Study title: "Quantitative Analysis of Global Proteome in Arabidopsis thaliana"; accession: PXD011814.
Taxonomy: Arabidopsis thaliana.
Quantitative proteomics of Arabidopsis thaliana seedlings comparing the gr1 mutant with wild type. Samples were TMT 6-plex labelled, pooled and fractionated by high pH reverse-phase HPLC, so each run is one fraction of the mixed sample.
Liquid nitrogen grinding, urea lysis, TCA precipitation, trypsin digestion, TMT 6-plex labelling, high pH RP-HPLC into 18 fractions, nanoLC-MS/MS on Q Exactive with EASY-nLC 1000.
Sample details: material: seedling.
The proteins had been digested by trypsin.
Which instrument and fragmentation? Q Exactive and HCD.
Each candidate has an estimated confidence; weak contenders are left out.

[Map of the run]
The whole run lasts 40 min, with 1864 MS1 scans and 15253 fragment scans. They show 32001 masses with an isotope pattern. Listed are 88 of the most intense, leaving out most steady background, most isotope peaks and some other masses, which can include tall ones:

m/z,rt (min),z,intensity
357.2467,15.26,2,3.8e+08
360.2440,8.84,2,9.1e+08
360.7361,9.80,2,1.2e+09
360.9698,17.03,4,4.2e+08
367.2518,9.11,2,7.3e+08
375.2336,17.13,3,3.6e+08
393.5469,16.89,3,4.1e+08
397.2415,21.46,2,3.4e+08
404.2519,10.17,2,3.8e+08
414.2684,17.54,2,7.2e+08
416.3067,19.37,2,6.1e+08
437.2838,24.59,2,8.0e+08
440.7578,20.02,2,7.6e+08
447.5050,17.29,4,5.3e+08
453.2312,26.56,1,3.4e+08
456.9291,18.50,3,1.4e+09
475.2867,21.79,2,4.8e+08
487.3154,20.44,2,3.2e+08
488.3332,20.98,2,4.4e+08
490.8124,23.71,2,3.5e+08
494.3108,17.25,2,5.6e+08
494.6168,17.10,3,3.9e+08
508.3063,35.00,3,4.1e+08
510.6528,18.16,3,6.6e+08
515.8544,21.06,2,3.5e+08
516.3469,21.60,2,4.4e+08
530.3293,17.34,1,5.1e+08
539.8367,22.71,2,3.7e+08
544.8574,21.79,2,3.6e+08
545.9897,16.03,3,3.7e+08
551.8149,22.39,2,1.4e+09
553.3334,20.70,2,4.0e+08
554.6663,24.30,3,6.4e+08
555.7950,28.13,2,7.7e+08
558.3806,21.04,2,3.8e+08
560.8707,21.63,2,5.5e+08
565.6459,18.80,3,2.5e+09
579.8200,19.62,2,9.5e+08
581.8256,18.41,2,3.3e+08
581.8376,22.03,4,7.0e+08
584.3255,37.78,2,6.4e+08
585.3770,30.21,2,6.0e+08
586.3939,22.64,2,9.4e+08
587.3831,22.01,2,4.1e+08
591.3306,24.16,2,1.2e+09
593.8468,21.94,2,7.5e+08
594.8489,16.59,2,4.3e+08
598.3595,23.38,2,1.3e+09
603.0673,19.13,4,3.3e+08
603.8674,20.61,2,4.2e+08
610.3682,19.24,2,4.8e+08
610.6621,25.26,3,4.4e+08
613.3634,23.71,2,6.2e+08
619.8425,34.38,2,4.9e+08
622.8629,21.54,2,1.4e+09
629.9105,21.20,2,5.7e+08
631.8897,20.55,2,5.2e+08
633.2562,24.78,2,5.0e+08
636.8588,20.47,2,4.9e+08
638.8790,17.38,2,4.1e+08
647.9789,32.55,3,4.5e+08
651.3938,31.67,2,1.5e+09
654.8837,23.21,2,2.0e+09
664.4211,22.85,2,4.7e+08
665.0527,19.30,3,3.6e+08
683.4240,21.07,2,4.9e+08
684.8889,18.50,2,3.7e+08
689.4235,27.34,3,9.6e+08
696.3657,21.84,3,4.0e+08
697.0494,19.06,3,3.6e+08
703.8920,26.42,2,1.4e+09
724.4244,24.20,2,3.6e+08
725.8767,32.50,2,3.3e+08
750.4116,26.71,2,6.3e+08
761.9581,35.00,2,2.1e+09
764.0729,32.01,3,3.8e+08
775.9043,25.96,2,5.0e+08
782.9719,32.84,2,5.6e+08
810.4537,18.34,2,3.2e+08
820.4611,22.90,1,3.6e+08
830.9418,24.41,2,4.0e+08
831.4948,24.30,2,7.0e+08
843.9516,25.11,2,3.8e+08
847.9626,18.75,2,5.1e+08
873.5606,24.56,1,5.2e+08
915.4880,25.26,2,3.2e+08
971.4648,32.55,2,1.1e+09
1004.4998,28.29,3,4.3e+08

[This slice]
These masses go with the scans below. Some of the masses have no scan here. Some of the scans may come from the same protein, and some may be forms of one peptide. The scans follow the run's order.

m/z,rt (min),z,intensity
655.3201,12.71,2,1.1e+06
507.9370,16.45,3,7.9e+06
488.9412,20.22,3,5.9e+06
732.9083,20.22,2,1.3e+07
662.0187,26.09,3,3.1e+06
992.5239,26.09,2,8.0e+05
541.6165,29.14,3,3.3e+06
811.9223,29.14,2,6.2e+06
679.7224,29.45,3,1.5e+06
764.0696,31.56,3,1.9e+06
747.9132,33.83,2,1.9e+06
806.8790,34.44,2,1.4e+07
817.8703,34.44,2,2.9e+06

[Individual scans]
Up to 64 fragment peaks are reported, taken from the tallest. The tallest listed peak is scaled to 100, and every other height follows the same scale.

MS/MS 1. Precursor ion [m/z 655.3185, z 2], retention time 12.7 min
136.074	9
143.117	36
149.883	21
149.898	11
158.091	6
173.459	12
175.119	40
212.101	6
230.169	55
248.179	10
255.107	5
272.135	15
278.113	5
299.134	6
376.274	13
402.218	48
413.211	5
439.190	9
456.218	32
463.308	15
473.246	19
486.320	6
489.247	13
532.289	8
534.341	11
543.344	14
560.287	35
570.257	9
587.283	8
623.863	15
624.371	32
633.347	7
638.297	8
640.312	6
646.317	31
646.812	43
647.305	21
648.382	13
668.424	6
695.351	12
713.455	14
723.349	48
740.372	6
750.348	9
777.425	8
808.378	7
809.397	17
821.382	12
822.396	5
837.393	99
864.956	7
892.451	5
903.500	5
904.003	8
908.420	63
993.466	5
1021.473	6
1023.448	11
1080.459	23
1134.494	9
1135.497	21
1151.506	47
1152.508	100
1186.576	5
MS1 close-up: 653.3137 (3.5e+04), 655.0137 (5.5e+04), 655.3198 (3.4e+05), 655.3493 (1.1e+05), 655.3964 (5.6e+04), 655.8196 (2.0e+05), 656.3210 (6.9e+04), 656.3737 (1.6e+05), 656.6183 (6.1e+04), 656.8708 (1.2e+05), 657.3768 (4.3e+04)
Fragment matches: 175.119 is y1 +R | 473.246 is y4 +PSN | 587.283 is y5 +N | 750.348 is y6 +Y | 821.382 is y7 +A | 908.420 is y8 +S | 1023.448 is y9 +D | 402.218 is b2 +[+229.1629]-GD | 489.247 is b3 +S | 560.287 is b4 +A | 723.349 is b5 +Y | 837.393 is b6 +N | 1021.473 is b8 +PS | 158.091 is y1-NH3 | 272.135 is y2-NH3 | 456.218 is y4-NH3 | 570.257 is y5-NH3 | 532.289 is a4 | 695.351 is a5 | 809.397 is a6 | 646.317 is prec-H2O^2 | 646.812 is prec-NH3^2 | 212.101 is int NP | 278.113 is int YN | 299.134 is int NPS | 136.074 is immonium Y | 230.169 is cleaved tag
Suggested sequence: [+229.1629]-GDSAYNPSNR, 99%

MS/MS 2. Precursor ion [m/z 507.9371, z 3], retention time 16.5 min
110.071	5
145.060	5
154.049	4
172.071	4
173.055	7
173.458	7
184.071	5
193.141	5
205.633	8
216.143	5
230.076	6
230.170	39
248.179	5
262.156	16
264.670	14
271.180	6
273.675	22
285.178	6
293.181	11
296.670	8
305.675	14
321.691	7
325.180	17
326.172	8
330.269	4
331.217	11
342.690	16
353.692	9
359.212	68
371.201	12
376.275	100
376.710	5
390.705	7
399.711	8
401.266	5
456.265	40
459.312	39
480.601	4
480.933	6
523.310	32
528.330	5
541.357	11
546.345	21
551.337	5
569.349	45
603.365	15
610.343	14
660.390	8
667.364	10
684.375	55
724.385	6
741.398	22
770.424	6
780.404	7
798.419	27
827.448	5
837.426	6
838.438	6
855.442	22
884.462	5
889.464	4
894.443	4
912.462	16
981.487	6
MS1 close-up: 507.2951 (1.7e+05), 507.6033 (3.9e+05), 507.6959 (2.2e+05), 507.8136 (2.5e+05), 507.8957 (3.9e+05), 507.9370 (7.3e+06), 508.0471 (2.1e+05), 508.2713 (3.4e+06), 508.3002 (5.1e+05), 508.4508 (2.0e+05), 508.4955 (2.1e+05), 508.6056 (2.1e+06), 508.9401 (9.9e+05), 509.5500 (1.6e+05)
Fragment matches: 376.275 is y1 +K[+229.1629] | 523.310 is y2 +M[+15.9949] | 262.156 is y2^2 | 610.343 is y3 +S | 305.675 is y3^2 | 667.364 is y4 +G | 326.172 is y7^3 +PPD | 855.442 is b6 | 912.462 is b7 +G | 459.312 is y2-CH4SO | 546.345 is y3-CH4SO | 273.675 is y3-CH4SO^2 | 296.670 is y3-H2O^2 | 603.365 is y4-CH4SO | 325.180 is y4-H2O^2 | 837.426 is b6-H2O | 894.443 is b7-H2O | 981.487 is b8-H2O | 827.448 is a6 | 884.462 is a7 | 230.170 is cleaved tag
Suggested sequence: [+229.1629]-QTSPPDGSM[+15.9949]K[+229.1629], 25%

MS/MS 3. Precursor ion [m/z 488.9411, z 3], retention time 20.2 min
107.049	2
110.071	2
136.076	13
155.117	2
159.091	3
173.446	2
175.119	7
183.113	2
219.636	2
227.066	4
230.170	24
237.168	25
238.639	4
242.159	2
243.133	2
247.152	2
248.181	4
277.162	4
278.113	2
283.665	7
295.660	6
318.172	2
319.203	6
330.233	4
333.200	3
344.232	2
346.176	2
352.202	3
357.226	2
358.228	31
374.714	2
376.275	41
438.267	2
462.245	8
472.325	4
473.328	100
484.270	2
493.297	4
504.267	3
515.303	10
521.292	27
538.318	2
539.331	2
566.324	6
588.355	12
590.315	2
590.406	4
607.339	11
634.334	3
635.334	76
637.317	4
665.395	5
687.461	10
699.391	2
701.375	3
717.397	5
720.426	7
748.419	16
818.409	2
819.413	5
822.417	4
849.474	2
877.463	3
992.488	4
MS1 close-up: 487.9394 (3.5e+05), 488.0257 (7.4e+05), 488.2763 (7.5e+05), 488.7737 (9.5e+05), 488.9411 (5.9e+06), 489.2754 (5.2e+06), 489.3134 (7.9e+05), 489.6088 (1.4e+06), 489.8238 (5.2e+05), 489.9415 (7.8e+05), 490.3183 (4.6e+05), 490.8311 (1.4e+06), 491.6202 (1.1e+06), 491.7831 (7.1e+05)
Fragment matches: 376.275 is y1 +K[+229.1629] | 473.328 is y2 +P | 237.168 is y2^2 | 588.355 is y3 +D | 717.397 is y4 +E | 358.228 is b1 +[+229.1629]-Q | 521.292 is b2 +Y | 635.334 is b3 +N | 748.419 is b4 +I | 877.463 is b5 +E | 992.488 is b6 +D | 699.391 is y4-H2O | 504.267 is b2-NH3 | 330.233 is a1 | 493.297 is a2 | 607.339 is a3 | 720.426 is a4 | 243.133 is int IE | 278.113 is int YN | 136.076 is immonium Y | 230.170 is cleaved tag
Suggested sequence: [+229.1629]-QYNIEDPK[+229.1629], 99%

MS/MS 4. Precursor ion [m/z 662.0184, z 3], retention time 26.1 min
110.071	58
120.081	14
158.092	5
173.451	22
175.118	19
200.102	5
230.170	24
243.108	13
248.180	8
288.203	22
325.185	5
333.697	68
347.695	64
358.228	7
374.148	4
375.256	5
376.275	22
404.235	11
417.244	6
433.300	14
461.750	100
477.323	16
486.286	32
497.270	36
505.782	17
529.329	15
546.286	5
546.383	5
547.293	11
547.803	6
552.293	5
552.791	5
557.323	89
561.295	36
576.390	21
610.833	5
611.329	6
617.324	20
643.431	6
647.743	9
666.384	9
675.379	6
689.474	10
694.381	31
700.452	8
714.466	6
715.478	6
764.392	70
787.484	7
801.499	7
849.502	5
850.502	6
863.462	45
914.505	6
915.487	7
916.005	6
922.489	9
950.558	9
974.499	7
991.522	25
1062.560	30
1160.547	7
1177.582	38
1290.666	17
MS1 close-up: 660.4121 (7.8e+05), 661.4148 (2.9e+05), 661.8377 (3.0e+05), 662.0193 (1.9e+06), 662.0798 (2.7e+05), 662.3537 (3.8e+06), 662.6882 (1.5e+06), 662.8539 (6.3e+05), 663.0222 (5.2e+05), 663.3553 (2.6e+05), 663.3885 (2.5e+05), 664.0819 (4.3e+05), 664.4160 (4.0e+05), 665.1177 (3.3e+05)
Fragment matches: 175.118 is y1 +R | 288.203 is y2 +L | 417.244 is y3 +E | 546.286 is y4 +E | 617.324 is y5 +A | 764.392 is y6 +F | 863.462 is y7 +V | 991.522 is y8 +Q | 1062.560 is y9 +A | 1177.582 is y10 +D | 1290.666 is y11 +L | 358.228 is b1 +[+229.1629]-Q | 486.286 is b2 +Q | 557.323 is b3 +A | 694.381 is b4 +H | 347.695 is b4^2 | 404.235 is b5^2 +L | 922.489 is b6 +D | 461.750 is b6^2 | 497.270 is b7^2 +A | 561.295 is b8^2 +Q | 610.833 is b9^2 +V | 158.092 is y1-NH3 | 974.499 is y8-NH3 | 1160.547 is y10-NH3 | 552.293 is b8-H2O^2 | 529.329 is a3 | 666.384 is a4 | 200.102 is int QA | 110.071 is immonium H | 120.081 is immonium F | 230.170 is cleaved tag | 552.791 is b8-H2O^2 M+1
Suggested sequence: [+229.1629]-QQAHLDAQVFAEELR, 99%

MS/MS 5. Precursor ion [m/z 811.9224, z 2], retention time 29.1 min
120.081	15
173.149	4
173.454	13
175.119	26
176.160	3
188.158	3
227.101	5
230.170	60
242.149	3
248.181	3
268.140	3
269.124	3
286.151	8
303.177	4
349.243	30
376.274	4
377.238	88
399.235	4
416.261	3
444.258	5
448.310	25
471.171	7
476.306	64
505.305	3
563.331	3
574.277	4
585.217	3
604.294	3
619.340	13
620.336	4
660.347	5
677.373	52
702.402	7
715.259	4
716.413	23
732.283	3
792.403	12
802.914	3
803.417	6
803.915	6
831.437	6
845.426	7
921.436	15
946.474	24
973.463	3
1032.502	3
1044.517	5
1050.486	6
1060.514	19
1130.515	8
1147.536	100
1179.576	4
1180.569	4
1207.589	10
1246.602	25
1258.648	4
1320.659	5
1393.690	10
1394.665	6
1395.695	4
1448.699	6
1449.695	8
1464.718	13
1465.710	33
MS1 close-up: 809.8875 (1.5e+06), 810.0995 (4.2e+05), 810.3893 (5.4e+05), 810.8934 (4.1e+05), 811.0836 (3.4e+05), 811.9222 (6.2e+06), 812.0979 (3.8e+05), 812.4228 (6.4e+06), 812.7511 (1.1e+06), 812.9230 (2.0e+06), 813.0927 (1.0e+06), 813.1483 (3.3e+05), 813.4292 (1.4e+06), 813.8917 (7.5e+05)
Fragment matches: 175.119 is y1 +R | 303.177 is y2 +Q | 416.261 is y3 +L | 563.331 is y4 +F | 677.373 is y5 +N | 792.403 is y6 +D | 921.436 is y7 +E | 1050.486 is y8 +E | 1147.536 is y9 +P | 574.277 is y9^2 | 1246.602 is y10 +V | 377.238 is b1 +[+229.1629]-F | 476.306 is b2 +V | 702.402 is b4 +PE | 831.437 is b5 +E | 946.474 is b6 +D | 1060.514 is b7 +N | 1207.589 is b8 +F | 1320.659 is b9 +L | 286.151 is y2-NH3 | 399.235 is y3-NH3 | 660.347 is y5-NH3 | 1130.515 is y9-NH3 | 349.243 is a1 | 448.310 is a2 | 802.914 is prec-H2O^2 | 803.417 is prec-NH3^2 | 227.101 is int PE | 242.149 is int LQ | 471.171 is int PEED | 585.217 is int PEEDN | 732.283 is int PEEDNF | 120.081 is immonium F | 230.170 is cleaved tag | 803.915 is prec-NH3^2 M+1
Suggested sequence: [+229.1629]-FVPEEDNFLQR, 99%

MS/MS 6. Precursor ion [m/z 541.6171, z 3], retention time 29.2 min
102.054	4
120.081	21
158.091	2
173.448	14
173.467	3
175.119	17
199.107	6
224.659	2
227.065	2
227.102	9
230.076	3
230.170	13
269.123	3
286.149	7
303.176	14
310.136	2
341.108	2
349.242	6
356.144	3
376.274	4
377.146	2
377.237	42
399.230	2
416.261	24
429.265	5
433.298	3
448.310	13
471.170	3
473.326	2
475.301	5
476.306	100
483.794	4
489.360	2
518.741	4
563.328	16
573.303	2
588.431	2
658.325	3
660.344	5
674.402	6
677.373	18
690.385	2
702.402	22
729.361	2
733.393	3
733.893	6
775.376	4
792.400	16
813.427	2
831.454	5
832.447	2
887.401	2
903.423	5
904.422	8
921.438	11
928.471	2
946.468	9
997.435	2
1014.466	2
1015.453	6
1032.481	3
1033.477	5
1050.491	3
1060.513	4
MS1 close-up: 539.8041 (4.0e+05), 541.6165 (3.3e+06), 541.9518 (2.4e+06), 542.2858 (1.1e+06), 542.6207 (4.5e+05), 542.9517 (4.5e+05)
Same neutral mass as scan 5, in a different charge state and at about the same time. The peaks in common include that scan's y1, y2, y3, y4, y5, y6, y7 and y8.
Fragment matches: 175.119 is y1 +R | 303.176 is y2 +Q | 416.261 is y3 +L | 563.328 is y4 +F | 677.373 is y5 +N | 792.400 is y6 +D | 921.438 is y7 +E | 1050.491 is y8 +E | 377.237 is b1 +[+229.1629]-F | 476.306 is b2 +V | 702.402 is b4 +PE | 946.468 is b6 +ED | 1060.513 is b7 +N | 158.091 is y1-NH3 | 286.149 is y2-NH3 | 399.230 is y3-NH3 | 660.344 is y5-NH3 | 775.376 is y6-NH3 | 903.423 is y7-H2O | 904.422 is y7-NH3 | 1032.481 is y8-H2O | 813.427 is b5-H2O | 349.242 is a1 | 448.310 is a2 | 674.402 is a4 | 199.107 is int PE-CO | 227.102 is int PE | 230.076 is int DN | 356.144 is int PEE | 377.146 is int DNF | 471.170 is int PEED | 102.054 is immonium E | 120.081 is immonium F | 230.170 is cleaved tag
Suggested sequence: [+229.1629]-FVPEEDNFLQR, 99%

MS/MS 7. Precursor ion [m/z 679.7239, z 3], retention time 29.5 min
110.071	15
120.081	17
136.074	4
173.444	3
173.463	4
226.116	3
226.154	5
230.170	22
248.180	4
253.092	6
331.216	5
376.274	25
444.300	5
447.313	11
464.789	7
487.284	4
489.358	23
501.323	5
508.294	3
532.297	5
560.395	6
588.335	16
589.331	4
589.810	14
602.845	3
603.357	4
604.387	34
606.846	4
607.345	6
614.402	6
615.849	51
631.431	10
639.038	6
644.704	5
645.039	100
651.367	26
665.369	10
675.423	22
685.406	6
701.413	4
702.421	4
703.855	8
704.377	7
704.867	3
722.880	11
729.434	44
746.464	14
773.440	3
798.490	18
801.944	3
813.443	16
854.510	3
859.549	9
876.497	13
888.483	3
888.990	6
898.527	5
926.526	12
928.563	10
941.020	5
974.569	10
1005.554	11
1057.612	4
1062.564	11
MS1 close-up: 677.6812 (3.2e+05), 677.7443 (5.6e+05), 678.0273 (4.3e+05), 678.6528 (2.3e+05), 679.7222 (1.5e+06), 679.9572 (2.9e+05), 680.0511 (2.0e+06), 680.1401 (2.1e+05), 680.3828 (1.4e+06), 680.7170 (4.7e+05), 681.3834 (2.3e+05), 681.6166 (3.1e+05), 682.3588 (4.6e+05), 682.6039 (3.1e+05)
Fragment matches: 376.274 is y1 +K[+229.1629] | 447.313 is y2 +A | 560.395 is y3 +L | 631.431 is y4 +A | 746.464 is y5 +D | 859.549 is y6 +I | 974.569 is y7 +D | 487.284 is b2 +[+229.1629]-WA | 588.335 is b3 +T | 813.443 is b5 +PQ | 926.526 is b6 +L | 532.297 is b7^2 +H | 589.810 is b8^2 +D | 614.402 is y4-NH3 | 729.434 is y5-NH3 | 898.527 is a6 | 110.071 is immonium H | 230.170 is cleaved tag
Suggested sequence: [+229.1629]-WATPQLHDIDALAK[+229.1629], 99%

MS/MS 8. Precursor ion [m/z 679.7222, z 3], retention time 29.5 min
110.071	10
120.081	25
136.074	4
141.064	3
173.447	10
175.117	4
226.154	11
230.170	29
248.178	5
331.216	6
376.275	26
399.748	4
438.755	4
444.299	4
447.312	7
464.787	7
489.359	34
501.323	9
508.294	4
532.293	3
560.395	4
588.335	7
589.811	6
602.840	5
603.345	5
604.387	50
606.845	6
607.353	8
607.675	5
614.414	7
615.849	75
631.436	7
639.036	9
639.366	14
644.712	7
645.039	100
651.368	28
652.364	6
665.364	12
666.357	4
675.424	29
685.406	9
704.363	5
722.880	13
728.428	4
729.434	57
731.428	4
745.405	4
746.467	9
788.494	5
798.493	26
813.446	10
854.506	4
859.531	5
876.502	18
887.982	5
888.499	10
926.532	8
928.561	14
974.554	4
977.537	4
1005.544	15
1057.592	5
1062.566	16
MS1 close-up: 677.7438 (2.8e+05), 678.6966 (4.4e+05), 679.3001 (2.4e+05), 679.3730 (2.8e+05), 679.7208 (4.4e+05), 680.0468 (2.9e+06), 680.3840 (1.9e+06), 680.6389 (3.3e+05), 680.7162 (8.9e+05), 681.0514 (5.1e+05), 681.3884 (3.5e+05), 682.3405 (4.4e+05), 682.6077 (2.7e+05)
Same precursor as scan 7 and at about the same time. Shared peaks include that scan's b8^2, y1, y2, y3, y4, y5, y6 and y7.
Fragment matches: 376.275 is y1 +K[+229.1629] | 447.312 is y2 +A | 560.395 is y3 +L | 631.436 is y4 +A | 746.467 is y5 +D | 859.531 is y6 +I | 974.554 is y7 +D | 588.335 is b3 +[+229.1629]-WAT | 813.446 is b5 +PQ | 926.532 is b6 +L | 532.293 is b7^2 +H | 589.811 is b8^2 +D | 614.414 is y4-NH3 | 729.434 is y5-NH3 | 110.071 is immonium H | 230.170 is cleaved tag
Suggested sequence: [+229.1629]-WATPQLHDIDALAK[+229.1629], 99%

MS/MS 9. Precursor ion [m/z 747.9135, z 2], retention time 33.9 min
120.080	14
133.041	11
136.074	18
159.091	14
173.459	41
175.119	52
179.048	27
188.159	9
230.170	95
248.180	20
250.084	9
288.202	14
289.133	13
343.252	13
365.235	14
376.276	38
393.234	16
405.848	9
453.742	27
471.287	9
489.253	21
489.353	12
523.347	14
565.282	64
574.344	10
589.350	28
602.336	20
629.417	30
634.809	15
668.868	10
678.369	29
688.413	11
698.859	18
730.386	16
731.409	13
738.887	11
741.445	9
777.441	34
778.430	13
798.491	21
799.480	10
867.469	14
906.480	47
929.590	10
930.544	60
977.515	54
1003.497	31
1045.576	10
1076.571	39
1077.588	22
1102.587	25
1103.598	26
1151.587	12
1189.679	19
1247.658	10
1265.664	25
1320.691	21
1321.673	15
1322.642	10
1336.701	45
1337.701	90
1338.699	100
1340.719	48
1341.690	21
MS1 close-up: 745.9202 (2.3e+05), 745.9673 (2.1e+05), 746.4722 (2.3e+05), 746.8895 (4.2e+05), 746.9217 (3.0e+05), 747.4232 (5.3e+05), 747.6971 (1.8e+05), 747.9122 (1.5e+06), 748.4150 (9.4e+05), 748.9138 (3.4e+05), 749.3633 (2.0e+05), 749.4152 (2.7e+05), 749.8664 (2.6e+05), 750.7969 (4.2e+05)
Fragment matches: 175.119 is y1 +R | 589.350 is y5 | 930.544 is y8 +LVE | 1045.576 is y9 +D | 1102.587 is y10 +G | 393.234 is b1 +[+229.1629]-Y | 565.282 is b3 +GD | 678.369 is b4 +L | 777.441 is b5 +V | 906.480 is b6 +E | 977.515 is b7 +A | 1076.571 is b8 +V | 1189.679 is b9 +I | 1320.691 is b10 +M | 289.133 is y2-NH3 | 365.235 is a1 | 136.074 is immonium Y | 230.170 is cleaved tag | 1103.598 is y10 M+1
Suggested sequence: [+229.1629]-YGDLVEAVIMR, 99%

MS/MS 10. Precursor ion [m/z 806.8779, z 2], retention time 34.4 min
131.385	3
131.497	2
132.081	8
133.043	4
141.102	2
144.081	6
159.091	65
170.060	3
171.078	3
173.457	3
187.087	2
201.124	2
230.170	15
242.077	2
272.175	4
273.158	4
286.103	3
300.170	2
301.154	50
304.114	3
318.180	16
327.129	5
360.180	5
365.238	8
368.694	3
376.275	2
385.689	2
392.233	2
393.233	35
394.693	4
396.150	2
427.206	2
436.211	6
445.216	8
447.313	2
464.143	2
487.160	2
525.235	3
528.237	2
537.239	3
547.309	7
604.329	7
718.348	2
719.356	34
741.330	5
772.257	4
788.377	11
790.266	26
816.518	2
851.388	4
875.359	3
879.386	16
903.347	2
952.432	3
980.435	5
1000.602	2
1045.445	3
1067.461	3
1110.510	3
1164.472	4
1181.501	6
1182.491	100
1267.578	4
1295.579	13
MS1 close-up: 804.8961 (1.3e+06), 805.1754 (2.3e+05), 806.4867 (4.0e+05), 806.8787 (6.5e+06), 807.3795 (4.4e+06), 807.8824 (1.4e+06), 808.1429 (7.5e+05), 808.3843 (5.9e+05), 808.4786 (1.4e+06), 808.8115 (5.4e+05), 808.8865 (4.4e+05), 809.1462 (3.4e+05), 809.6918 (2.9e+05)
Fragment matches: 318.180 is y2 +WI | 393.233 is b1 +[+229.1629]-Y | 547.309 is b3 +PG | 604.329 is b4 +G | 719.356 is b5 +D | 879.386 is b6 +C[+57.0215] | 980.435 is b7 +T | 1067.461 is b8 +S | 1182.491 is b9 +D | 1295.579 is b10 +I | 300.170 is y2-H2O | 1164.472 is b9-H2O | 365.238 is a1 | 851.388 is a6 | 1267.578 is a10 | 286.103 is int TSD-H2O | 304.114 is int TSD | 327.129 is int PGGD | 464.143 is int DC[+57.0215]TS | 487.160 is int PGGDC[+57.0215] | 133.043 is immonium C(cam) | 159.091 is immonium W | 230.170 is cleaved tag
Suggested sequence: [+229.1629]-YPGGDC[+57.0215]TSDIWI, 99%

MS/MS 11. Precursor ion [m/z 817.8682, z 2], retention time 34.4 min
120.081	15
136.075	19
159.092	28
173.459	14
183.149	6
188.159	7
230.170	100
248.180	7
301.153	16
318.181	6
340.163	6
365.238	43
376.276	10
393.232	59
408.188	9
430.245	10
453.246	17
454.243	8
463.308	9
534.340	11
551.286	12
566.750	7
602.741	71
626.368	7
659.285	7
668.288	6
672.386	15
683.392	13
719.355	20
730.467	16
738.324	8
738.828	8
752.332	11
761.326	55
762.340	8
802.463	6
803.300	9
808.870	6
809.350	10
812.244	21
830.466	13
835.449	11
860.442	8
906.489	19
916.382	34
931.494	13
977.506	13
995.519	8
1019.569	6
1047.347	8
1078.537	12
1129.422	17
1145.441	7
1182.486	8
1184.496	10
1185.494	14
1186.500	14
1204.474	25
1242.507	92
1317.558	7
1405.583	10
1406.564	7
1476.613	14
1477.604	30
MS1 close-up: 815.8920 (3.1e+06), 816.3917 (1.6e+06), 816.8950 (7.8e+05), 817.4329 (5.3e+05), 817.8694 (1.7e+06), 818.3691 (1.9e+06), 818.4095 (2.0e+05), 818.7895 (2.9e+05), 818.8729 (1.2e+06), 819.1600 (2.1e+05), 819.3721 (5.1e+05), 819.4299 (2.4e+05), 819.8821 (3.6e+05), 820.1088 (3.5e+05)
Fragment matches: 318.181 is y2 +WI | 916.382 is y7 | 1242.507 is y11 | 393.232 is b1 +[+229.1629]-Y | 719.355 is b5 | 1204.474 is b9 | 1317.558 is b10 +I | 365.238 is a1 | 808.870 is prec-H2O^2 | 809.350 is prec-NH3^2 | 136.075 is immonium Y | 159.092 is immonium W | 230.170 is cleaved tag
Suggested sequence: [+229.1629]-YPGGDC[+57.0215]TSDIWI + a sodium ion in place of a proton (+21.982 Da) (site open), 40%

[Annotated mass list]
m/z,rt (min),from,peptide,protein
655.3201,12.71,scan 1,[+229.1629]-GDSAYNPSNR,HnRNP-like protein (Q9SU99)
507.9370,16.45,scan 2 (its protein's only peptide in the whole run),[+229.1629]-QTSPPDGSM[+15.9949]K[+229.1629] (only a guess),"TIR domain-containing protein (A0A5S9WPR9), if the peptide is right (rests on one peptide)"
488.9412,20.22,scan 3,[+229.1629]-QYNIEDPK[+229.1629],SBP1 (or a close relative)
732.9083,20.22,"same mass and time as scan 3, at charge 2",[+229.1629]-QYNIEDPK[+229.1629],SBP1 (or a close relative)
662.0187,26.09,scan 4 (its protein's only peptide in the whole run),[+229.1629]-QQAHLDAQVFAEELR,MIC60 (rests on one peptide)
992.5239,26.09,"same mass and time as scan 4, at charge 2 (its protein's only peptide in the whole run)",[+229.1629]-QQAHLDAQVFAEELR,MIC60 (rests on one peptide)
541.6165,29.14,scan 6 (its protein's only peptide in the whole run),[+229.1629]-FVPEEDNFLQR,PXG4 (rests on one peptide)
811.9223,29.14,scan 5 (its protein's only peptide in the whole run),[+229.1629]-FVPEEDNFLQR,PXG4 (rests on one peptide)
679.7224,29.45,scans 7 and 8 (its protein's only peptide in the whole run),[+229.1629]-WATPQLHDIDALAK[+229.1629],SRF6 (rests on one peptide)
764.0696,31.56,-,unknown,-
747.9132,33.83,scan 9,[+229.1629]-YGDLVEAVIMR,HnRNP-like protein (Q9SU99)
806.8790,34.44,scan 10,[+229.1629]-YPGGDC[+57.0215]TSDIWI,SBP1 (or a close relative)
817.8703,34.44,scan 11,[+229.1629]-YPGGDC[+57.0215]TSDIWI with a sodium ion in place of a proton (+21.982 Da) (unlocalised) (only a guess),"SBP1 (or a close relative), if the peptide is right"

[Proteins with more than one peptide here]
- Scans 1 and 9: 2 peptides of HnRNP-like protein (At4g26650, Q9SU99). These scans cover residues 31-41 and 303-312 of its 524 residues.
- Scans 3 and 10: 2 peptides of Selenium-binding protein 1 (SBP1, O23264). These scans cover residues 352-359 and 479-490 of its 490 residues. Each could also come from a close relative. Scan 11 may belong here too.